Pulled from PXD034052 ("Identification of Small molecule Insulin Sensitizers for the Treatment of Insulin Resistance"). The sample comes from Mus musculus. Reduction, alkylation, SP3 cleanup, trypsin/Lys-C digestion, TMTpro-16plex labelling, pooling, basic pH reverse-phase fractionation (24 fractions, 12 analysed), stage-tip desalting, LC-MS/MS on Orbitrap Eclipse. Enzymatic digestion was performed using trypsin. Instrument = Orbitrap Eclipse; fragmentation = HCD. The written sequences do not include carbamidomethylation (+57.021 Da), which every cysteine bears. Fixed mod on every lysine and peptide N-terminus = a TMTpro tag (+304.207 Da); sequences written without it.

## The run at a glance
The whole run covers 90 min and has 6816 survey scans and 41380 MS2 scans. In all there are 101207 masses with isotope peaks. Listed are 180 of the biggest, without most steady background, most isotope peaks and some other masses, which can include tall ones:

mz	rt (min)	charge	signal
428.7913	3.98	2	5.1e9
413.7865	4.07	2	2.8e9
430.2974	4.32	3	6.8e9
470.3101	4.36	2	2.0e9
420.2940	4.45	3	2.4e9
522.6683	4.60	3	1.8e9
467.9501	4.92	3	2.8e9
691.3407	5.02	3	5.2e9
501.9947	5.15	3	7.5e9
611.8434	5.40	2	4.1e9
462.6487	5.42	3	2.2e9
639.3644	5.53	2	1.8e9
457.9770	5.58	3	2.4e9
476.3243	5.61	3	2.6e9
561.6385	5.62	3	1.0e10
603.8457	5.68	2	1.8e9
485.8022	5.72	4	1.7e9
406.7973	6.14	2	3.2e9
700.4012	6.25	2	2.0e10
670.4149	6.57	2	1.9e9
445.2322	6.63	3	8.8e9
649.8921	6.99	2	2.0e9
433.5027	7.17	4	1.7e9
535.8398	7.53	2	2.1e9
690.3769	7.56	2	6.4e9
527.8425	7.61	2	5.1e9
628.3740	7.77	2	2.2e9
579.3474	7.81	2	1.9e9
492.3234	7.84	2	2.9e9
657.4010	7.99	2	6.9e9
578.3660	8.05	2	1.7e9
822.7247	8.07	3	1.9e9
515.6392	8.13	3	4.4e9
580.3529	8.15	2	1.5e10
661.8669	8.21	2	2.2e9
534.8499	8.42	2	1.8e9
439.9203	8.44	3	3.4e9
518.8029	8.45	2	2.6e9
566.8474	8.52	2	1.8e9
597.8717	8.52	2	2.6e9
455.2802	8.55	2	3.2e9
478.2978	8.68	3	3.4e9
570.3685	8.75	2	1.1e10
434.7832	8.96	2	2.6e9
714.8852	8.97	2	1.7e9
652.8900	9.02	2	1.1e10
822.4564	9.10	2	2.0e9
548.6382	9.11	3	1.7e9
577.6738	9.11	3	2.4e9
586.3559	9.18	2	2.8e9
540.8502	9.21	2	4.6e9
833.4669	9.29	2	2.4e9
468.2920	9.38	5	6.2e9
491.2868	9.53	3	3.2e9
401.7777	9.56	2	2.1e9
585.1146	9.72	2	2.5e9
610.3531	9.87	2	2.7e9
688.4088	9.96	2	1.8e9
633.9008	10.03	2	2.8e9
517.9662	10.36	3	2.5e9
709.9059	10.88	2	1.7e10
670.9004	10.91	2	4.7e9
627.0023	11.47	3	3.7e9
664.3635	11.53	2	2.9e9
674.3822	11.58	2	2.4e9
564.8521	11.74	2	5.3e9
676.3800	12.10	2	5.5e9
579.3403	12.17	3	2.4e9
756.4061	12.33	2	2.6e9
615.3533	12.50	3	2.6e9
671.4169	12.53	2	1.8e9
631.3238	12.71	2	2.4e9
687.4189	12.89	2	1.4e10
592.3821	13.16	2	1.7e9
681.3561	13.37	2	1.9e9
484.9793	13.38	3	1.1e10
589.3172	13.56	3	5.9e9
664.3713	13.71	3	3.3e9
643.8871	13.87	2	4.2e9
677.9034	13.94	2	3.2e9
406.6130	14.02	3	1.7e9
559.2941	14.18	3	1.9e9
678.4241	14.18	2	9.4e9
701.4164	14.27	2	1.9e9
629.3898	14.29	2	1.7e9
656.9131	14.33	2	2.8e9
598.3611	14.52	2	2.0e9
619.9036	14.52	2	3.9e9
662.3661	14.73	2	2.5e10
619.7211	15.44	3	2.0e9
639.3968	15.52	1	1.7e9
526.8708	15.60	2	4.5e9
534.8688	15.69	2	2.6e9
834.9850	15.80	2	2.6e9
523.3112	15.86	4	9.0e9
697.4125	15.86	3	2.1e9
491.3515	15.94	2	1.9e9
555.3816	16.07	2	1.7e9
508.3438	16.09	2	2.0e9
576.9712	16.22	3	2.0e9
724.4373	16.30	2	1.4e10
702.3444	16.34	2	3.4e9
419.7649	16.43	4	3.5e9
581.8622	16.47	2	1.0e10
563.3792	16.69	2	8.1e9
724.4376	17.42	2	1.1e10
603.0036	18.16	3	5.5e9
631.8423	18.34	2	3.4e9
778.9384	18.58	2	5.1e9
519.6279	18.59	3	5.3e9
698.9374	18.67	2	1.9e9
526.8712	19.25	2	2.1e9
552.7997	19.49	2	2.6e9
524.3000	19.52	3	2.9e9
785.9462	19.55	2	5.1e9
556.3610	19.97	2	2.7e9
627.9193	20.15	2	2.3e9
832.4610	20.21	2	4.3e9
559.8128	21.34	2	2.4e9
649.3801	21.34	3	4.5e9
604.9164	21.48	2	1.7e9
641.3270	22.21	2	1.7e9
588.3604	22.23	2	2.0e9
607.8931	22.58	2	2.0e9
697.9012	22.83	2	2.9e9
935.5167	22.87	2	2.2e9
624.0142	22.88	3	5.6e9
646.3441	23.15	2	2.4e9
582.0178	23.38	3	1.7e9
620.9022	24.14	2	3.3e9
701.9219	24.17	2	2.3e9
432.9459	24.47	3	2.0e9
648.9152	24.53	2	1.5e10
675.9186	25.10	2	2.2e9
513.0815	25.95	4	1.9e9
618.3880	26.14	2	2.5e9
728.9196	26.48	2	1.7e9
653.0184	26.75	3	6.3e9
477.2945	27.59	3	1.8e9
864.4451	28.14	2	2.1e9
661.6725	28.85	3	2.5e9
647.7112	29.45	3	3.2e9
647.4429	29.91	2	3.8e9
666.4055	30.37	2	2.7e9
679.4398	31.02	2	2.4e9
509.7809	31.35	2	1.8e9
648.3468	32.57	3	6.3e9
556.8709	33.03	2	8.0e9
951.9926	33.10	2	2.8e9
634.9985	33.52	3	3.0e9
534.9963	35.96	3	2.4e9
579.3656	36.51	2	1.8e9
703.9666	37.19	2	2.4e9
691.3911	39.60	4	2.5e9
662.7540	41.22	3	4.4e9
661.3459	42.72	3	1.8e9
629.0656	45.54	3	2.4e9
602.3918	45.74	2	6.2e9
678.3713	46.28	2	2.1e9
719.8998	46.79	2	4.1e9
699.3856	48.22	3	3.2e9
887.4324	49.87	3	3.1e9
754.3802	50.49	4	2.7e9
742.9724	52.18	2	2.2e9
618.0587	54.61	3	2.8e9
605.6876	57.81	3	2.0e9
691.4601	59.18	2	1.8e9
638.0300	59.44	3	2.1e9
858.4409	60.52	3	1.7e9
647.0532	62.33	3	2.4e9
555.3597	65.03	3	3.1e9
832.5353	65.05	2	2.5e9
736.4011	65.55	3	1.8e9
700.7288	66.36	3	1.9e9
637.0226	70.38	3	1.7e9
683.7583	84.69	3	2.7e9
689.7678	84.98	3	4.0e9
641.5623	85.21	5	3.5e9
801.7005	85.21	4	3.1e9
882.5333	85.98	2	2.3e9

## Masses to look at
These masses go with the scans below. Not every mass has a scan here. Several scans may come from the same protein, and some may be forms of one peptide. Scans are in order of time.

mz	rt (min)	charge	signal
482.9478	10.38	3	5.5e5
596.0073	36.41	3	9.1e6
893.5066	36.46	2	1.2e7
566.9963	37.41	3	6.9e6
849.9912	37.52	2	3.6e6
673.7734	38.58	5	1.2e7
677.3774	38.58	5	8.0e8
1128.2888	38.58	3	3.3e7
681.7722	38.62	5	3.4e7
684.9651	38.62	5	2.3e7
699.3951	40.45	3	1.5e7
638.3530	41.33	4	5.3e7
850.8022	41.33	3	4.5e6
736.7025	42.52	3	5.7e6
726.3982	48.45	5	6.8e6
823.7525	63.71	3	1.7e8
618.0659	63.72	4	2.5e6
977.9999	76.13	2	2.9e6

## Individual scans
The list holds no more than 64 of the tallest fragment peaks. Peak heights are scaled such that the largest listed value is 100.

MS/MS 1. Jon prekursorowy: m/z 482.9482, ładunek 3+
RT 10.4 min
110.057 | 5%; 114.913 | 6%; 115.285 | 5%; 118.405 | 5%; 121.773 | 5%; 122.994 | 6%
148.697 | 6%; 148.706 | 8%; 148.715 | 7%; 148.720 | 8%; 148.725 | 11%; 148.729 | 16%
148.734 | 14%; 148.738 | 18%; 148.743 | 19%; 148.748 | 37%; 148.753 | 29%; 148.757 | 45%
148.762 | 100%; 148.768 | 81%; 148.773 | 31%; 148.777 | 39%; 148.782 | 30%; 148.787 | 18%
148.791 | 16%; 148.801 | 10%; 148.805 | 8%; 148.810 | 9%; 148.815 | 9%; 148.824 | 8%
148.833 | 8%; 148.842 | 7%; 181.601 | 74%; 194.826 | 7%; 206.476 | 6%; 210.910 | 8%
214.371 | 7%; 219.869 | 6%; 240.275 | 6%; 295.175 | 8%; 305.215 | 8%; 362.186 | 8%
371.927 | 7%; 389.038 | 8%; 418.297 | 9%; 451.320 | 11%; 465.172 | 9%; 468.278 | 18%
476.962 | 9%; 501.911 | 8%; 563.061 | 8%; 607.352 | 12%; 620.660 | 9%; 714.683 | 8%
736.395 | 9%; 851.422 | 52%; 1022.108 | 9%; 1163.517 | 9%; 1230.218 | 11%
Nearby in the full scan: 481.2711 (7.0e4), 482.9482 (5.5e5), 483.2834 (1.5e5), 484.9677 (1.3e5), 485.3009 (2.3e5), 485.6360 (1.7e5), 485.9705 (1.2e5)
Ion assignments: no ion series assigned
Rank 1: not identified

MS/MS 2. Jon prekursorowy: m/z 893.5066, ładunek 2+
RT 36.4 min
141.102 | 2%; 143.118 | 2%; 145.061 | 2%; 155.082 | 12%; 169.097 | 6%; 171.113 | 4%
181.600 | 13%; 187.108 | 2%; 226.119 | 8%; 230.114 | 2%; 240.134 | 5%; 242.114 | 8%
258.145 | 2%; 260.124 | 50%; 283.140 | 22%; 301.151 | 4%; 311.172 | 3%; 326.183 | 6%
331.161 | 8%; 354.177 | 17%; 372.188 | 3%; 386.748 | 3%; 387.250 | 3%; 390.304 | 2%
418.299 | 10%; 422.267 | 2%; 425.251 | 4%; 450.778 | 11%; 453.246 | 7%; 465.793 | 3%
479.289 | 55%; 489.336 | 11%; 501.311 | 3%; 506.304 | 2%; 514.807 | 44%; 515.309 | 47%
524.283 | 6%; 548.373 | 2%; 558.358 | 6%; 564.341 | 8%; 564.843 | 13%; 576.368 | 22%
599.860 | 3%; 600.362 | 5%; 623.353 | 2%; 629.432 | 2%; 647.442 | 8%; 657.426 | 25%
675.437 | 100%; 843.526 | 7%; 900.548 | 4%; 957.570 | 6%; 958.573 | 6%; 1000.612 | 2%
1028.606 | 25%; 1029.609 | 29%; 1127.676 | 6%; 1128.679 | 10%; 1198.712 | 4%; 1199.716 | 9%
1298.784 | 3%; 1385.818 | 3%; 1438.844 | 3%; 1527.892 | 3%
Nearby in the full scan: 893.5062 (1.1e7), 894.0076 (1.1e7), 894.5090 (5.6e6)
Ion assignments:
260.124 → y(3)
331.161 → y(4)
418.299 → b(1)
489.336 → b(2)
576.368 → b(3)
675.437 → b(4)
843.526 → b(6)
900.548 → b(7)
957.570 → b(8)
1028.606 → b(9)
1127.676 → b(10)
1198.712 → b(11)
145.061 → y(2)-H2O
242.114 → y(3)-H2O
558.358 → b(3)-H2O
657.426 → b(4)-H2O
390.304 → a(1)
548.373 → a(3)
647.442 → a(4)
1000.612 → a(9)
141.102 → PA-CO internal
143.118 → AV-CO internal
155.082 → PG internal
169.097 → PA internal
171.113 → AV internal
187.108 → SV internal
226.119 → PAG internal
230.114 → SAA internal
240.134 → AAP internal
258.145 → ASV internal
283.140 → PAGG internal
354.177 → PAGGA internal
453.246 → PAGGAV internal
958.573 → b(8) isotope
1029.609 → b(9) isotope
Rank 1: LASVPAGGAVAVSAAPGS
Confidence: 99%
Source protein: Large ribosomal subunit protein P2 (Rplp2, P99027)

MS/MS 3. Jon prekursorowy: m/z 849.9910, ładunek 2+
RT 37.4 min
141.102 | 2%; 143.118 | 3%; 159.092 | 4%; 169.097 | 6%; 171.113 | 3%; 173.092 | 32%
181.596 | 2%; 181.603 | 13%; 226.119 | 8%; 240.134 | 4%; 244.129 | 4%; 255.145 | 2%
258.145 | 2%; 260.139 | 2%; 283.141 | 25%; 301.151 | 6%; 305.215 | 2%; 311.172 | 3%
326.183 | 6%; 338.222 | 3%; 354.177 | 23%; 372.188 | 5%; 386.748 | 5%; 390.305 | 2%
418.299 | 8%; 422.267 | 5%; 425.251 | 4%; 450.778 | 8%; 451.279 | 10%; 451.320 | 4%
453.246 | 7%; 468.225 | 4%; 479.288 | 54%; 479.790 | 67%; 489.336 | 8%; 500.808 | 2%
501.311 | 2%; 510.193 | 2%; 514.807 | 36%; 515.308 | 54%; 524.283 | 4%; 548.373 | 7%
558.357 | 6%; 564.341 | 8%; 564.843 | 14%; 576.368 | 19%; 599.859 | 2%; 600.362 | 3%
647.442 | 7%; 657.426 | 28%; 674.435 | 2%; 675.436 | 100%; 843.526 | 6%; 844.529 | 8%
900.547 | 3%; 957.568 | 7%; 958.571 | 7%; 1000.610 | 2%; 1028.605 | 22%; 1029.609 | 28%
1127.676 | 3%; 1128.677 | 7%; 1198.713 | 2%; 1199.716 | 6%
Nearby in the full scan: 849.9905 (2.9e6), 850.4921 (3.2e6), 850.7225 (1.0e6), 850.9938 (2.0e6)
Against scan 2, this peptide measures about 87.03 Da lighter. Shared peaks include scan 2's b(3), b(4), b(6), b(7), b(8), b(9), b(10) and b(11). Moved by the same mass: scan 2's y(3) to 173.092 (y(2) here), y(4) to 244.129 (y(3) here).
Ion assignments:
173.092 → y(2)
244.129 → y(3)
418.299 → b(1)
489.336 → b(2)
576.368 → b(3)
675.436 → b(4)
843.526 → b(6)
900.547 → b(7)
957.568 → b(8)
1028.605 → b(9)
1127.676 → b(10)
1198.713 → b(11)
226.119 → y(3)-H2O
558.357 → b(3)-H2O
657.426 → b(4)-H2O
390.305 → a(1)
548.373 → a(3)
647.442 → a(4)
1000.610 → a(9)
240.134 → AAP internal
258.145 → ASV internal
283.141 → PAGG internal
354.177 → PAGGA internal
453.246 → PAGGAV internal
305.215 → cleaved tag
958.571 → b(8) isotope
1029.609 → b(9) isotope
Rank 1: LASVPAGGAVAVSAAPG
Confidence: 99%
Source protein: Large ribosomal subunit protein P2 (Rplp2, P99027)

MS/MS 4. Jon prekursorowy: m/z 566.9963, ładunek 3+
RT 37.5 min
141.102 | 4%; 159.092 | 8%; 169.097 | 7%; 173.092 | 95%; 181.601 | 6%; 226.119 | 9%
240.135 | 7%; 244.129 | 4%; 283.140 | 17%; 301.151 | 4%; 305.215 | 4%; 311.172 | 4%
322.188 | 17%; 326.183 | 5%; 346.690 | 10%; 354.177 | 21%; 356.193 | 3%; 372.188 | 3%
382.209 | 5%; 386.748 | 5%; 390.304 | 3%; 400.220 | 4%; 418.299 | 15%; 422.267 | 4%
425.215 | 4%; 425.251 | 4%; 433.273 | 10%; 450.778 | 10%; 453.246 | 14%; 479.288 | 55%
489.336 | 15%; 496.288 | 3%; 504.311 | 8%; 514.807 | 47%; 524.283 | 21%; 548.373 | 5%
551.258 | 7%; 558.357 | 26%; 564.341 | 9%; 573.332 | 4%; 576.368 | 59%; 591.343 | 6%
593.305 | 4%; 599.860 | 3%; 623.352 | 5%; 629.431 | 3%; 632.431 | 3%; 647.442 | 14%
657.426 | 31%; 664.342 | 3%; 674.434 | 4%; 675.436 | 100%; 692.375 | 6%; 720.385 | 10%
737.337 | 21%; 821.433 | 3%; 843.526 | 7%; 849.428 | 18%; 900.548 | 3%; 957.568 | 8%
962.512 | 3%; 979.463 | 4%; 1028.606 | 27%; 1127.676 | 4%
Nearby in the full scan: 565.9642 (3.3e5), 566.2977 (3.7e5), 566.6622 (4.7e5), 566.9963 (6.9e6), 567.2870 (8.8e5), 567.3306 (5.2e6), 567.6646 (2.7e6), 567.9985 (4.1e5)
The same neutral mass as scan 3, at another charge and at about the same time. Recurring here: scan 3's b(4), b(6), b(7), b(8), b(9), b(10), y(2) and y(3).
Ion assignments:
173.092 → y(2)
244.129 → y(3)
418.299 → b(1)
489.336 → b(2)
576.368 → b(3)
675.436 → b(4)
843.526 → b(6)
900.548 → b(7)
957.568 → b(8)
1028.606 → b(9)
1127.676 → b(10)
226.119 → y(3)-H2O
558.357 → b(3)-H2O
657.426 → b(4)-H2O
390.304 → a(1)
548.373 → a(3)
647.442 → a(4)
141.102 → PA-CO internal
169.097 → PA internal
240.135 → AAP internal
283.140 → PAGG internal
354.177 → PAGGA internal
453.246 → PAGGAV internal
305.215 → cleaved tag
Rank 1: LASVPAGGAVAVSAAPG
Confidence: 99%
Source protein: Large ribosomal subunit protein P2 (Rplp2, P99027)

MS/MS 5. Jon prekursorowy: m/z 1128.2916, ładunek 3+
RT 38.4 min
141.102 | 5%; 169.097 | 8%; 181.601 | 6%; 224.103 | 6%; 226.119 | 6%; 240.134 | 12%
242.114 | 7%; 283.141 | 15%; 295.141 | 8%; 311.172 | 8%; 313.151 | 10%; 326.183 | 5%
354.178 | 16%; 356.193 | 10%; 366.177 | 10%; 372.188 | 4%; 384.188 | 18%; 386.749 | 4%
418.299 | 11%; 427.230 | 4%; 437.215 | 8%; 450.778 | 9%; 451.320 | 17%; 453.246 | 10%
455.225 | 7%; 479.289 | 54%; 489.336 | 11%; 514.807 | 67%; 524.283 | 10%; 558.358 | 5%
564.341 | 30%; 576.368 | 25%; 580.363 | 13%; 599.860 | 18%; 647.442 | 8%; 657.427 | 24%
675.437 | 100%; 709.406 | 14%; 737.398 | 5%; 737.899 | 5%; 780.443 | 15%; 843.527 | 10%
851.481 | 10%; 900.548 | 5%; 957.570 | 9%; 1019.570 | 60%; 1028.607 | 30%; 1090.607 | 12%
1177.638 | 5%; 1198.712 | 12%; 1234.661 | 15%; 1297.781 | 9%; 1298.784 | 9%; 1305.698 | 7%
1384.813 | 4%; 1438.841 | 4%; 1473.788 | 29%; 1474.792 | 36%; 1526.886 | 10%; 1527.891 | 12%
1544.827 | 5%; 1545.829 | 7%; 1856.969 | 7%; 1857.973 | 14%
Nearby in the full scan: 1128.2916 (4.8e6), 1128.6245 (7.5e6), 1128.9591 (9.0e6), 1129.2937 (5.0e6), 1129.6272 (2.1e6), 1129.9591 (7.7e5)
Against scan 2, the neutral mass is about 1596.85 Da heavier. Shared peaks include that scan's b(2), b(3), b(4), b(6), b(7), b(8), b(9) and b(11). Moved by the same mass: that scan's y(3) to 1856.969 (y(18) here).
Ion assignments:
451.320 → y(1)
580.363 → y(2)
709.406 → y(3)
780.443 → y(4)
851.481 → y(5)
1019.570 → y(7)
1090.607 → y(8)
1177.638 → y(9)
1234.661 → y(10)
1305.698 → y(11)
1473.788 → y(13)
737.398 → y(13)++
1544.827 → y(14)
1856.969 → y(18)
418.299 → b(1)
489.336 → b(2)
576.368 → b(3)
675.437 → b(4)
843.527 → b(6)
900.548 → b(7)
957.570 → b(8)
1028.607 → b(9)
1198.712 → b(11)
1297.781 → b(12)
1384.813 → b(13)
1526.886 → b(15)
453.246 → y(6)-NH3++
558.358 → b(3)-H2O
657.427 → b(4)-H2O
647.442 → a(4)
141.102 → PA-CO internal
169.097 → PA internal
224.103 → PGS-H2O internal
226.119 → PAG internal
240.134 → AAP internal
242.114 → PGS internal
283.141 → PAGG internal
311.172 → AAPA internal
313.151 → APGS internal
354.178 → PAGGA internal
384.188 → PGSAA internal
455.225 → PAAGSA internal
737.899 → y(13)++ isotope
1298.784 → b(12) isotope
1474.792 → y(13) isotope
1527.891 → b(15) isotope
1545.829 → y(14) isotope
1857.973 → y(18) isotope
Rank 1: LASVPAGGAVAVSAAPGSAAPAAGSAPAAAEEK
Confidence: 99%
Source protein: Large ribosomal subunit protein P2 (Rplp2, P99027)

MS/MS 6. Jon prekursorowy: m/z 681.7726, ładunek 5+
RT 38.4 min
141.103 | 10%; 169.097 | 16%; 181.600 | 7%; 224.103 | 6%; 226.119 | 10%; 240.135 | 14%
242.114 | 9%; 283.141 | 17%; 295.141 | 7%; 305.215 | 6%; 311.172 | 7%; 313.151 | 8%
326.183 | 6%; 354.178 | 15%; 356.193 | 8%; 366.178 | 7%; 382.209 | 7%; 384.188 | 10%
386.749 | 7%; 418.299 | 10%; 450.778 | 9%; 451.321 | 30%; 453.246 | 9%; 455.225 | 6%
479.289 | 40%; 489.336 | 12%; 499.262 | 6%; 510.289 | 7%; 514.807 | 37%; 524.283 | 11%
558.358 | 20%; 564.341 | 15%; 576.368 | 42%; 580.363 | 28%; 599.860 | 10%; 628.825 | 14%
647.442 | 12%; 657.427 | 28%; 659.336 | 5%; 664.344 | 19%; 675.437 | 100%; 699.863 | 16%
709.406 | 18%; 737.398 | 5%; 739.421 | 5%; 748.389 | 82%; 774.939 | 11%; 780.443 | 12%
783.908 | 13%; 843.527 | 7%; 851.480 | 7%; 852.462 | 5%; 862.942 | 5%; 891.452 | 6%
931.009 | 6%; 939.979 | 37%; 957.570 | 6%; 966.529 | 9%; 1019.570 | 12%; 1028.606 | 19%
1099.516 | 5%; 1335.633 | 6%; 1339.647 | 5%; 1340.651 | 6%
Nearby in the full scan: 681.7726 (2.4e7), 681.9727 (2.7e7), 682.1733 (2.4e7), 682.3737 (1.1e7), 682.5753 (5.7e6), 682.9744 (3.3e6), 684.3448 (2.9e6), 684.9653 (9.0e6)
Ion assignments: no ion series assigned
Rank 1: no confident match

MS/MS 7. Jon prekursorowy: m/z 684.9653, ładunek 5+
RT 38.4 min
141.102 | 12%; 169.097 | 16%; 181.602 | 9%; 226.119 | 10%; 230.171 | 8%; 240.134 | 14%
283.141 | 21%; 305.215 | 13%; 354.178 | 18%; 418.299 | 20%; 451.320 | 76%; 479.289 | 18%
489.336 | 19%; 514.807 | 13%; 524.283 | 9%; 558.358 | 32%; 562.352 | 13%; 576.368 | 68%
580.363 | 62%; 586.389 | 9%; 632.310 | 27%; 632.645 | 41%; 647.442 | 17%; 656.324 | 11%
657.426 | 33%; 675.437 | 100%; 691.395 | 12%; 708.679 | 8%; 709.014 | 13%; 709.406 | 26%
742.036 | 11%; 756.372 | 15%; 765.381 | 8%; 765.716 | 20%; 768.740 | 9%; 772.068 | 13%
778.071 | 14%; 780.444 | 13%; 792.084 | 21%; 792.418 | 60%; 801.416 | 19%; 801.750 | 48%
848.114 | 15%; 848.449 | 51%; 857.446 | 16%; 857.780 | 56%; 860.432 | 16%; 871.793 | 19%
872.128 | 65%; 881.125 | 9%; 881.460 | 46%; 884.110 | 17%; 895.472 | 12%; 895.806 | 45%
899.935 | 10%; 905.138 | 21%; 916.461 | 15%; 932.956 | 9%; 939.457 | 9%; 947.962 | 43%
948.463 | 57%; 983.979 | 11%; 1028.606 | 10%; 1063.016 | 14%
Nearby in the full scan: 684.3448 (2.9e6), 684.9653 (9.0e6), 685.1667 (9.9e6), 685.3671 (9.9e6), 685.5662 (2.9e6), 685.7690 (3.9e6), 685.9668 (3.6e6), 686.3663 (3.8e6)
Ion assignments: no ion series assigned
Rank 1: no reliable match

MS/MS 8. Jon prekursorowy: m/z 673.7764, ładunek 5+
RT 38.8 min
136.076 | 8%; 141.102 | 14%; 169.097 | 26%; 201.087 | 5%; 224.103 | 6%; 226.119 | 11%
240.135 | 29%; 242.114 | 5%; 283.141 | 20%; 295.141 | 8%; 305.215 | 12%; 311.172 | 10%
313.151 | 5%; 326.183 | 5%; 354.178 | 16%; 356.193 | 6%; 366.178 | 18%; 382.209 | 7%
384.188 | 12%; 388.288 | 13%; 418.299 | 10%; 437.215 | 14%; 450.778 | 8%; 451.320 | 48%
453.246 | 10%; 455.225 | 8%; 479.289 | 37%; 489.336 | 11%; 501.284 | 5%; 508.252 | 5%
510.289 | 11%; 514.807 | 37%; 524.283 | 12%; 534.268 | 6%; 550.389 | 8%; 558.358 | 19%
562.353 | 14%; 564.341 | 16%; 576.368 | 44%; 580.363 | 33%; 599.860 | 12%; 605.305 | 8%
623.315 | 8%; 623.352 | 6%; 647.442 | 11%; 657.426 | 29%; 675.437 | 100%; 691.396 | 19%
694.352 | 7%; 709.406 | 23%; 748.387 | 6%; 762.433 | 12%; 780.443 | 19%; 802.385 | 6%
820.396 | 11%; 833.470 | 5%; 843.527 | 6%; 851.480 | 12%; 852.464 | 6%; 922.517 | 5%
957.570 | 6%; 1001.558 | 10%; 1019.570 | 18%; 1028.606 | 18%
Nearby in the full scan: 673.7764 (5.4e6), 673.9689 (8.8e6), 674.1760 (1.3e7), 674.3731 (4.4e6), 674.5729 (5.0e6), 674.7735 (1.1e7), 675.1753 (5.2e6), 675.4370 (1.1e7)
Ion assignments: no ion series assigned
Rank 1: unassigned

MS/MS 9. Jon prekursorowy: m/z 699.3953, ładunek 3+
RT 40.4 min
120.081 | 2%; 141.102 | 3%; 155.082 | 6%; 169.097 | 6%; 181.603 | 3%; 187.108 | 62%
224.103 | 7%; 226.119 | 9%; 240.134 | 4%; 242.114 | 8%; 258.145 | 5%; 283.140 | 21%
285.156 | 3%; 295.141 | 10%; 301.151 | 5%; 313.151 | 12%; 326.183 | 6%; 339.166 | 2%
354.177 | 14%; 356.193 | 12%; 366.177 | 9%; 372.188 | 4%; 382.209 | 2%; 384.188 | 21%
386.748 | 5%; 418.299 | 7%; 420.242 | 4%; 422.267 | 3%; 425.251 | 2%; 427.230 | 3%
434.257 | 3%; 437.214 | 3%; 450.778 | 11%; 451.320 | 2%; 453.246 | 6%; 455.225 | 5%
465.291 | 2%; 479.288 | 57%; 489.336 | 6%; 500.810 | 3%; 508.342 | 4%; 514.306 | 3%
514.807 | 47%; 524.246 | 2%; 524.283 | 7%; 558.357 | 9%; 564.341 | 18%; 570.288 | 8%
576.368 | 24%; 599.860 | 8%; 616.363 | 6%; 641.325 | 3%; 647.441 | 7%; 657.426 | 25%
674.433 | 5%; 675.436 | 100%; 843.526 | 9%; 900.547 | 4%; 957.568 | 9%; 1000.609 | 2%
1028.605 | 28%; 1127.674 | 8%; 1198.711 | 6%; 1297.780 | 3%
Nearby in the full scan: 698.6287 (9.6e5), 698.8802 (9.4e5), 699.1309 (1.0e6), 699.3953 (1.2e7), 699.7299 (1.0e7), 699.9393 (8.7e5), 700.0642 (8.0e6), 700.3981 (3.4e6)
Compared with scan 2, the neutral mass is about 310.17 Da heavier. Shared peaks include scan 2's b(3), b(4), b(6), b(7), b(8), b(9), b(10) and b(11). Shifted by that mass: that scan's y(3) to 570.288 (y(7) here), y(4) to 641.325 (y(8) here).
Ion assignments:
187.108 → y(2)
258.145 → y(3)
570.288 → y(7)
641.325 → y(8)
418.299 → b(1)
489.336 → b(2)
576.368 → b(3)
675.436 → b(4)
843.526 → b(6)
900.547 → b(7)
957.568 → b(8)
1028.605 → b(9)
1127.674 → b(10)
1198.711 → b(11)
1297.780 → b(12)
169.097 → y(2)-H2O
240.134 → y(3)-H2O
455.225 → y(6)-H2O
558.357 → b(3)-H2O
657.426 → b(4)-H2O
647.441 → a(4)
1000.609 → a(9)
155.082 → PG internal
224.103 → PGS-H2O internal
226.119 → PAG internal
242.114 → PGS internal
283.140 → PAGG internal
285.156 → GGAV internal
313.151 → APGS internal
354.177 → PAGGA internal
384.188 → PGSAA internal
453.246 → PAGGAV internal
Rank 1: LASVPAGGAVAVSAAPGSAAPA
Confidence: 99%
Source protein: Large ribosomal subunit protein P2 (Rplp2, P99027)

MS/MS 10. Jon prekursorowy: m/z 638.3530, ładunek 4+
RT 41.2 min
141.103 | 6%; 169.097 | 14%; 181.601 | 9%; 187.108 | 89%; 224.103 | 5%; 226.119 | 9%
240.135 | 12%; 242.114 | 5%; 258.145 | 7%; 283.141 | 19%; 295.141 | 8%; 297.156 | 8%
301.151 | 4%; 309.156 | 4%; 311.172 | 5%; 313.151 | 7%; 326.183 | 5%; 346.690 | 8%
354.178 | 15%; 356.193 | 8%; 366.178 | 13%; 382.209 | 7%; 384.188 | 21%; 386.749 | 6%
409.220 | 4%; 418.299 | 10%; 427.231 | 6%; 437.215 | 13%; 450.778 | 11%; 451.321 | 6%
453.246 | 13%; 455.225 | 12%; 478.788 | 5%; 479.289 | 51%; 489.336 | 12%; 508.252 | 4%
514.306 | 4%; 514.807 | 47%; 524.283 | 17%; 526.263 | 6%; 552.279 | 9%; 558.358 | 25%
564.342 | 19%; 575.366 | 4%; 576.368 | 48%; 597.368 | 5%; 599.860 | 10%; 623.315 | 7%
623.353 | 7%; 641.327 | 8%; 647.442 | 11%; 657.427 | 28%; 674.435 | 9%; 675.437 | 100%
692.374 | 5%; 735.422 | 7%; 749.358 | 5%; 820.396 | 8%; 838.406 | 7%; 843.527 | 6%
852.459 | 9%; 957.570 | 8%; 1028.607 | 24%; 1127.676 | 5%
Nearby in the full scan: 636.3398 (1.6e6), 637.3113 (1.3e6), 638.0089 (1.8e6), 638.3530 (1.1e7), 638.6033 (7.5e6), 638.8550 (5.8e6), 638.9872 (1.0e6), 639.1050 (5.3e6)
Against scan 9, this peptide measures about 454.22 Da heavier. Recurring here: that scan's b(3), b(4), b(6), b(8), b(9), b(10), y(2) and y(3).
Ion assignments:
187.108 → y(2)
258.145 → y(3)
641.327 → y(8)
418.299 → b(1)
489.336 → b(2)
576.368 → b(3)
675.437 → b(4)
843.527 → b(6)
957.570 → b(8)
1028.607 → b(9)
1127.676 → b(10)
169.097 → y(2)-H2O
240.135 → y(3)-H2O
384.188 → y(5)-H2O
455.225 → y(6)-H2O
526.263 → y(7)-H2O
623.315 → y(8)-H2O
558.358 → b(3)-H2O
657.427 → b(4)-H2O
647.442 → a(4)
224.103 → PGS-H2O internal
226.119 → PAG internal
242.114 → PGS internal
283.141 → PAGG internal
297.156 → AAPG internal
311.172 → AAPA internal
313.151 → APGS internal
354.178 → PAGGA internal
453.246 → PAGGAV internal
Rank 1: LASVPAGGAVAVSAAPGSAAPAAGSAPA
Confidence: 90%
Source protein: Large ribosomal subunit protein P2 (Rplp2, P99027)

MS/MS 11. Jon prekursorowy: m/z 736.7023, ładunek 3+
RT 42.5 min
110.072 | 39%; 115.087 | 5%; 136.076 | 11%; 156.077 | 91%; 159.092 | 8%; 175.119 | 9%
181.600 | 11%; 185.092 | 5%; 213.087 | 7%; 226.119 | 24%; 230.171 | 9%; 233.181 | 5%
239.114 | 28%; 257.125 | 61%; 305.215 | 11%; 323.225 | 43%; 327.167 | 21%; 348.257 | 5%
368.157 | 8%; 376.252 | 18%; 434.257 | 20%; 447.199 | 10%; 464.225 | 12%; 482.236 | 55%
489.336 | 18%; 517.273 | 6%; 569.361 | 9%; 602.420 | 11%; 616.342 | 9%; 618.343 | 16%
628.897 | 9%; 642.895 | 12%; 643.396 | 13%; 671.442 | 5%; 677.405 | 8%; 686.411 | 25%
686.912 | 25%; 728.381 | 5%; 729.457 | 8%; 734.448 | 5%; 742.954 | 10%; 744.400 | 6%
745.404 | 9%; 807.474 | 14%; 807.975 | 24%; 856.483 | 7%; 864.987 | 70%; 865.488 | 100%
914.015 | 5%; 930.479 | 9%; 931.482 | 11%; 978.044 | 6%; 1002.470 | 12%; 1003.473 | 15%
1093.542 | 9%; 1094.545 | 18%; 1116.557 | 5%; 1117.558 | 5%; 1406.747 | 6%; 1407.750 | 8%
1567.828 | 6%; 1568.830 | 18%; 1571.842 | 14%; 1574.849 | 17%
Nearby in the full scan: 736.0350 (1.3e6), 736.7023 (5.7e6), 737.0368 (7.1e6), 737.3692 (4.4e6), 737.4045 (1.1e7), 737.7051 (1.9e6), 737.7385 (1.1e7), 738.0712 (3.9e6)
Ion assignments:
175.119 → y(1)
517.273 → y(4)
616.342 → y(5)
744.400 → y(6)
930.479 → y(7)
1093.542 → y(8)
434.257 → b(1)
618.343 → b(3)
1002.470 → b(7)
136.076 → immonium Y
159.092 → immonium W
305.215 → cleaved tag
1003.473 → b(7) isotope
Rank 1: EPSPDDGIYWQVNLDR
Confidence: 90%
Source protein: DNA-directed RNA polymerase III subunit RPC3 (Polr3c, Q9D483)

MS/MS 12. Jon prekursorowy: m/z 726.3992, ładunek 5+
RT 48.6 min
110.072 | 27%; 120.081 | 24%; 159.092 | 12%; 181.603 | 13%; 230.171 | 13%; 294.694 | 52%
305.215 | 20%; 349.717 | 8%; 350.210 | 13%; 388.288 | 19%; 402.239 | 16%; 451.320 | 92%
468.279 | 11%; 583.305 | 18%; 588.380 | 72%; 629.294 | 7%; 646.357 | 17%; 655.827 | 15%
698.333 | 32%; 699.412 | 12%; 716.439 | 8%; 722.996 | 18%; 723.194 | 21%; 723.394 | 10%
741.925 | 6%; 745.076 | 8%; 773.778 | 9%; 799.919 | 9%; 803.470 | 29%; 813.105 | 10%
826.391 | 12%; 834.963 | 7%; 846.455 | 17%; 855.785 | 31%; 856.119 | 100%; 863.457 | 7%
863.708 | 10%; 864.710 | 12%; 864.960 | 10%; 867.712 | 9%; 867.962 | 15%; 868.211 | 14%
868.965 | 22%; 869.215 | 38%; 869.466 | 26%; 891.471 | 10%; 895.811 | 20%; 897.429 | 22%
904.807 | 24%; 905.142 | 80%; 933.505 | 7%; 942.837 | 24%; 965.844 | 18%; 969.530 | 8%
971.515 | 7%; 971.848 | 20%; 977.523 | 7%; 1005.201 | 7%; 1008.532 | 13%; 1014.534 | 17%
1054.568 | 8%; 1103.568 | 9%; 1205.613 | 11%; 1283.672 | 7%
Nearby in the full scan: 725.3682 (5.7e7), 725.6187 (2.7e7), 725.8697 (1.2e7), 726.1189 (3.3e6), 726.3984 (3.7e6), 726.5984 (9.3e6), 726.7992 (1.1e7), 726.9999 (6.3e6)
Ion assignments:
451.320 → y(1)
588.380 → y(2)
294.694 → y(2)++
716.439 → y(3)
803.470 → y(4)
402.239 → y(4)++
846.455 → y(12)++
468.279 → b(1)
583.305 → b(2)
698.333 → b(3)
826.391 → b(4)
897.429 → b(5)
655.827 → b(8)++
646.357 → b(11)+++
855.785 → b(17)+++
904.807 → b(18)+++
971.515 → b(20)+++
699.412 → y(3)-NH3
350.210 → y(3)-NH3++
722.996 → prec-NH3^5
629.294 → PPTFGE internal
110.072 → immonium H
120.081 → immonium F
159.092 → immonium W
305.215 → cleaved tag
723.194 → prec-NH3^5 isotope
723.394 → prec-NH3^5 2nd isotope
971.848 → b(20)+++ isotope
Rank 1: YDDQAWARPPKPPTFGEFLSQHK
Confidence: 99%
Source protein: Coiled-coil domain-containing protein 9 (Ccdc9, Q8VC31)

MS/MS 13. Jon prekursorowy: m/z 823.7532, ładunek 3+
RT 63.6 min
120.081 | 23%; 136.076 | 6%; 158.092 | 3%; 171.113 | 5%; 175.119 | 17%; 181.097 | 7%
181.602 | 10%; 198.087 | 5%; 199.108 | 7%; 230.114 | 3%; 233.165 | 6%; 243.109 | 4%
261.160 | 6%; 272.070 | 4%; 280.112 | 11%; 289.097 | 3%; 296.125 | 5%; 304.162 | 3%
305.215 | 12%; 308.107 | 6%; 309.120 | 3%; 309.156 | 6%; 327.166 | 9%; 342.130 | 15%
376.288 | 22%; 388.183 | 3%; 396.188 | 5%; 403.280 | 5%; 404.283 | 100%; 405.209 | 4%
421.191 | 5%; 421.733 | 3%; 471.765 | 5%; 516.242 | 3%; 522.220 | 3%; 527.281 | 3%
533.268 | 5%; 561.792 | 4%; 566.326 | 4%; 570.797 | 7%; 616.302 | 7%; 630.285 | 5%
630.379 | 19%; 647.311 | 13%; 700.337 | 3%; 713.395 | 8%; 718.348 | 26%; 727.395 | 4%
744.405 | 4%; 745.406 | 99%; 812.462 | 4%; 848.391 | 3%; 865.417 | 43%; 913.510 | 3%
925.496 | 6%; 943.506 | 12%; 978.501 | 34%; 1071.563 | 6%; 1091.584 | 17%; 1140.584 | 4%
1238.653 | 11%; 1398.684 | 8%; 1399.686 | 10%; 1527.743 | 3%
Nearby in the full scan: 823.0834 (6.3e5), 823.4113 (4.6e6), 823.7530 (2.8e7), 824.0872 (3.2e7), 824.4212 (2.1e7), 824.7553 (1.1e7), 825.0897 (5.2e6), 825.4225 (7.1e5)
Ion assignments:
175.119 → y(1)
304.162 → y(2)
405.209 → y(3)
533.268 → y(4)
647.311 → y(5)
718.348 → y(6)
865.417 → y(7)
978.501 → y(8)
1091.584 → y(9)
1238.653 → y(10)
1398.684 → y(11)
404.283 → b(1)
630.379 → b(3)
745.406 → b(4)
943.506 → b(6)
1071.563 → b(7)
158.092 → y(1)-NH3
388.183 → y(3)-NH3
516.242 → y(4)-NH3
630.285 → y(5)-NH3
700.337 → y(6)-H2O
848.391 → y(7)-NH3
727.395 → b(4)-H2O
925.496 → b(6)-H2O
376.288 → a(1)
171.113 → PT-CO internal
181.097 → PT-H2O internal
199.108 → PT internal
230.114 → TQ internal
233.165 → FL-CO internal
243.109 → NQ internal
261.160 → FL internal
280.112 → CF-CO internal
289.097 → QC internal
308.107 → CF internal
309.156 → PTQ-H2O internal
327.166 → PTQ internal
342.130 → PED internal
421.191 → CFL internal
120.081 → immonium F
305.215 → cleaved tag
1399.686 → y(11) isotope
Rank 1: VPEDPTQCFLLFANQTER
Confidence: 99%
Source protein: NADH-cytochrome b5 reductase 1 (Cyb5r1, Q9DB73)

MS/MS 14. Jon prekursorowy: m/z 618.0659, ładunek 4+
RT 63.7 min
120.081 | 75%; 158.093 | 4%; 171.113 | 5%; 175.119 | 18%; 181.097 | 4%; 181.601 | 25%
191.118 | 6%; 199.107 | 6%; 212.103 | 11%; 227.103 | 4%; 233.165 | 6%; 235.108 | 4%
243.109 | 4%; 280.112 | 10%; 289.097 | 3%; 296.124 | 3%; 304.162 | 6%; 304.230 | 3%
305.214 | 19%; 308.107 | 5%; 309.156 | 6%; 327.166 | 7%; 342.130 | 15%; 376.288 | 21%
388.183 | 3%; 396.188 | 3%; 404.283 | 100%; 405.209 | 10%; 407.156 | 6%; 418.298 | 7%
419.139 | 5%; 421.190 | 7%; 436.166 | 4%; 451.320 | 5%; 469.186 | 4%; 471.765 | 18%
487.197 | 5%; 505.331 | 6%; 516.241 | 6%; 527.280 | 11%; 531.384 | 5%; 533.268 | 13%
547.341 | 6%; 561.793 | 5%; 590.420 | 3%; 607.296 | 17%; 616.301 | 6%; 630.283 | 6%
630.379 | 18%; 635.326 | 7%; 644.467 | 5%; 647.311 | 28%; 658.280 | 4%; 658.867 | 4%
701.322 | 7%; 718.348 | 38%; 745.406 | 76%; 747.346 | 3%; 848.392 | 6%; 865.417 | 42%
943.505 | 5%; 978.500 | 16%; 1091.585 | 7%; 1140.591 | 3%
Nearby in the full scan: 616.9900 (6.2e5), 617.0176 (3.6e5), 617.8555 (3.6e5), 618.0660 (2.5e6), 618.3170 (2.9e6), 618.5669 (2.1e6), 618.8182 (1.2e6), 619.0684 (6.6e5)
Same neutral mass as scan 13, in a different charge state and at about the same time. Shared peaks include that scan's y(2), y(3), y(4), y(5), y(6), y(7), y(8) and y(9).
Ion assignments:
175.119 → y(1)
304.162 → y(2)
405.209 → y(3)
533.268 → y(4)
647.311 → y(5)
718.348 → y(6)
865.417 → y(7)
978.500 → y(8)
1091.585 → y(9)
404.283 → b(1)
630.379 → b(3)
745.406 → b(4)
943.505 → b(6)
158.093 → y(1)-NH3
388.183 → y(3)-NH3
516.241 → y(4)-NH3
630.283 → y(5)-NH3
701.322 → y(6)-NH3
848.392 → y(7)-NH3
376.288 → a(1)
171.113 → PT-CO internal
181.097 → PT-H2O internal
199.107 → PT internal
227.103 → PE internal
243.109 → NQ internal
280.112 → CF-CO internal
289.097 → QC internal
308.107 → CF internal
309.156 → PTQ-H2O internal
327.166 → PTQ internal
342.130 → PED internal
421.190 → CFL internal
436.166 → QCF internal
487.197 → PTQC internal
747.346 → PTQCFL internal
120.081 → immonium F
305.214 → cleaved tag
Rank 1: VPEDPTQCFLLFANQTER
Confidence: 99%
Source protein: NADH-cytochrome b5 reductase 1 (Cyb5r1, Q9DB73)

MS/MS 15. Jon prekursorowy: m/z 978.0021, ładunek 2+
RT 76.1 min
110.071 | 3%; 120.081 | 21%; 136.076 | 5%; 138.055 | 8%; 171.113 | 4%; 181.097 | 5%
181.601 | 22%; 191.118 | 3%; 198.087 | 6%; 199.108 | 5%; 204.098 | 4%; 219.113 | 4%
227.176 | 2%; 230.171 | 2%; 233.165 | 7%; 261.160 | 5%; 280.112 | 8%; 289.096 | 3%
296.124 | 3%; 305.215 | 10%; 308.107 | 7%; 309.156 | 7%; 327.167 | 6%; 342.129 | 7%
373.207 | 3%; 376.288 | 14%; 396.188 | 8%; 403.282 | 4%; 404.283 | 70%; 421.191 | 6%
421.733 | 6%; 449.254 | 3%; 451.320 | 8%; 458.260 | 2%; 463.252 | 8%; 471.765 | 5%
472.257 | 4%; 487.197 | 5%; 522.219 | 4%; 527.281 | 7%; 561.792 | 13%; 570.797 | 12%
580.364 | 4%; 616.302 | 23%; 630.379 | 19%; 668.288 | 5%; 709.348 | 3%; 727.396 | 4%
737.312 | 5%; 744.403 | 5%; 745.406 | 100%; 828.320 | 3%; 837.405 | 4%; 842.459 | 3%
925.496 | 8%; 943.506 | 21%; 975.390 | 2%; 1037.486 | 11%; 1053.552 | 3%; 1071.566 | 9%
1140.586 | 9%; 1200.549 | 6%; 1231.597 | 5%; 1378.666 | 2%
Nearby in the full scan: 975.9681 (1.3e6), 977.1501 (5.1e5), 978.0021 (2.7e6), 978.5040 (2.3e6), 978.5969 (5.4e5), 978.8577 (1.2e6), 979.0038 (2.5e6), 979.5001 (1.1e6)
Relative to scan 14, this peptide measures about 514.24 Da lighter. Shared peaks include scan 14's b(1), b(3), b(4) and b(6). Moved by the same mass: that scan's y(6) to 204.098 (y(2) here).
Ion assignments:
204.098 → y(2)
404.283 → b(1)
630.379 → b(3)
745.406 → b(4)
842.459 → b(5)
943.506 → b(6)
1071.566 → b(7)
1231.597 → b(8)
1378.666 → b(9)
727.396 → b(4)-H2O
925.496 → b(6)-H2O
1053.552 → b(7)-H2O
376.288 → a(1)
171.113 → PT-CO internal
181.097 → PT-H2O internal
191.118 → FA-CO internal
199.108 → PT internal
219.113 → FA internal
227.176 → LL internal
233.165 → FL-CO internal
261.160 → FL internal
280.112 → CF-CO internal
289.096 → QC internal
308.107 → CF internal
309.156 → PTQ-H2O internal
327.167 → PTQ internal
342.129 → PED internal
421.191 → CFL internal
487.197 → PTQC internal
668.288 → PEDPTQ internal
120.081 → immonium F
305.215 → cleaved tag
Rank 1: VPEDPTQCFLLFAN
Confidence: 99%
Source protein: NADH-cytochrome b5 reductase 1 (Cyb5r1, Q9DB73)

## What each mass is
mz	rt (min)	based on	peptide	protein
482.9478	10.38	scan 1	unknown	-
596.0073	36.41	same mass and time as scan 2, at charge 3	LASVPAGGAVAVSAAPGS	Rplp2
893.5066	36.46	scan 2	LASVPAGGAVAVSAAPGS	Rplp2
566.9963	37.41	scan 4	LASVPAGGAVAVSAAPG	Rplp2
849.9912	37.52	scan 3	LASVPAGGAVAVSAAPG	Rplp2
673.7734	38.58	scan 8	unknown	-
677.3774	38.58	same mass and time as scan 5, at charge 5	LASVPAGGAVAVSAAPGSAAPAAGSAPAAAEEK	Rplp2
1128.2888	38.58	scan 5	LASVPAGGAVAVSAAPGSAAPAAGSAPAAAEEK	Rplp2
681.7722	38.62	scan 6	unknown	-
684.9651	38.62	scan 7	unknown	-
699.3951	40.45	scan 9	LASVPAGGAVAVSAAPGSAAPA	Rplp2
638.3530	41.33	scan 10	LASVPAGGAVAVSAAPGSAAPAAGSAPA	Rplp2
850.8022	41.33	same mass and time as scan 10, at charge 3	LASVPAGGAVAVSAAPGSAAPAAGSAPA	Rplp2
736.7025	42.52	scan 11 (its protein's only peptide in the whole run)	EPSPDDGIYWQVNLDR	Polr3c (rests on one peptide)
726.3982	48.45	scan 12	YDDQAWARPPKPPTFGEFLSQHK	Ccdc9
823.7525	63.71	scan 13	VPEDPTQCFLLFANQTER	Cyb5r1
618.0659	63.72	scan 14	VPEDPTQCFLLFANQTER	Cyb5r1
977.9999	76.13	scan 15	VPEDPTQCFLLFAN	Cyb5r1

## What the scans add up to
- Scans 2, 3, 4, 5, 9 and 10: 5 peptides of Large ribosomal subunit protein P2 (Rplp2, P99027). These scans cover residues 62-94 of its 115 residues.
- Scans 13, 14 and 15: 2 peptides of NADH-cytochrome b5 reductase 1 (Cyb5r1, Q9DB73). These scans cover residues 201-218 of its 305 residues.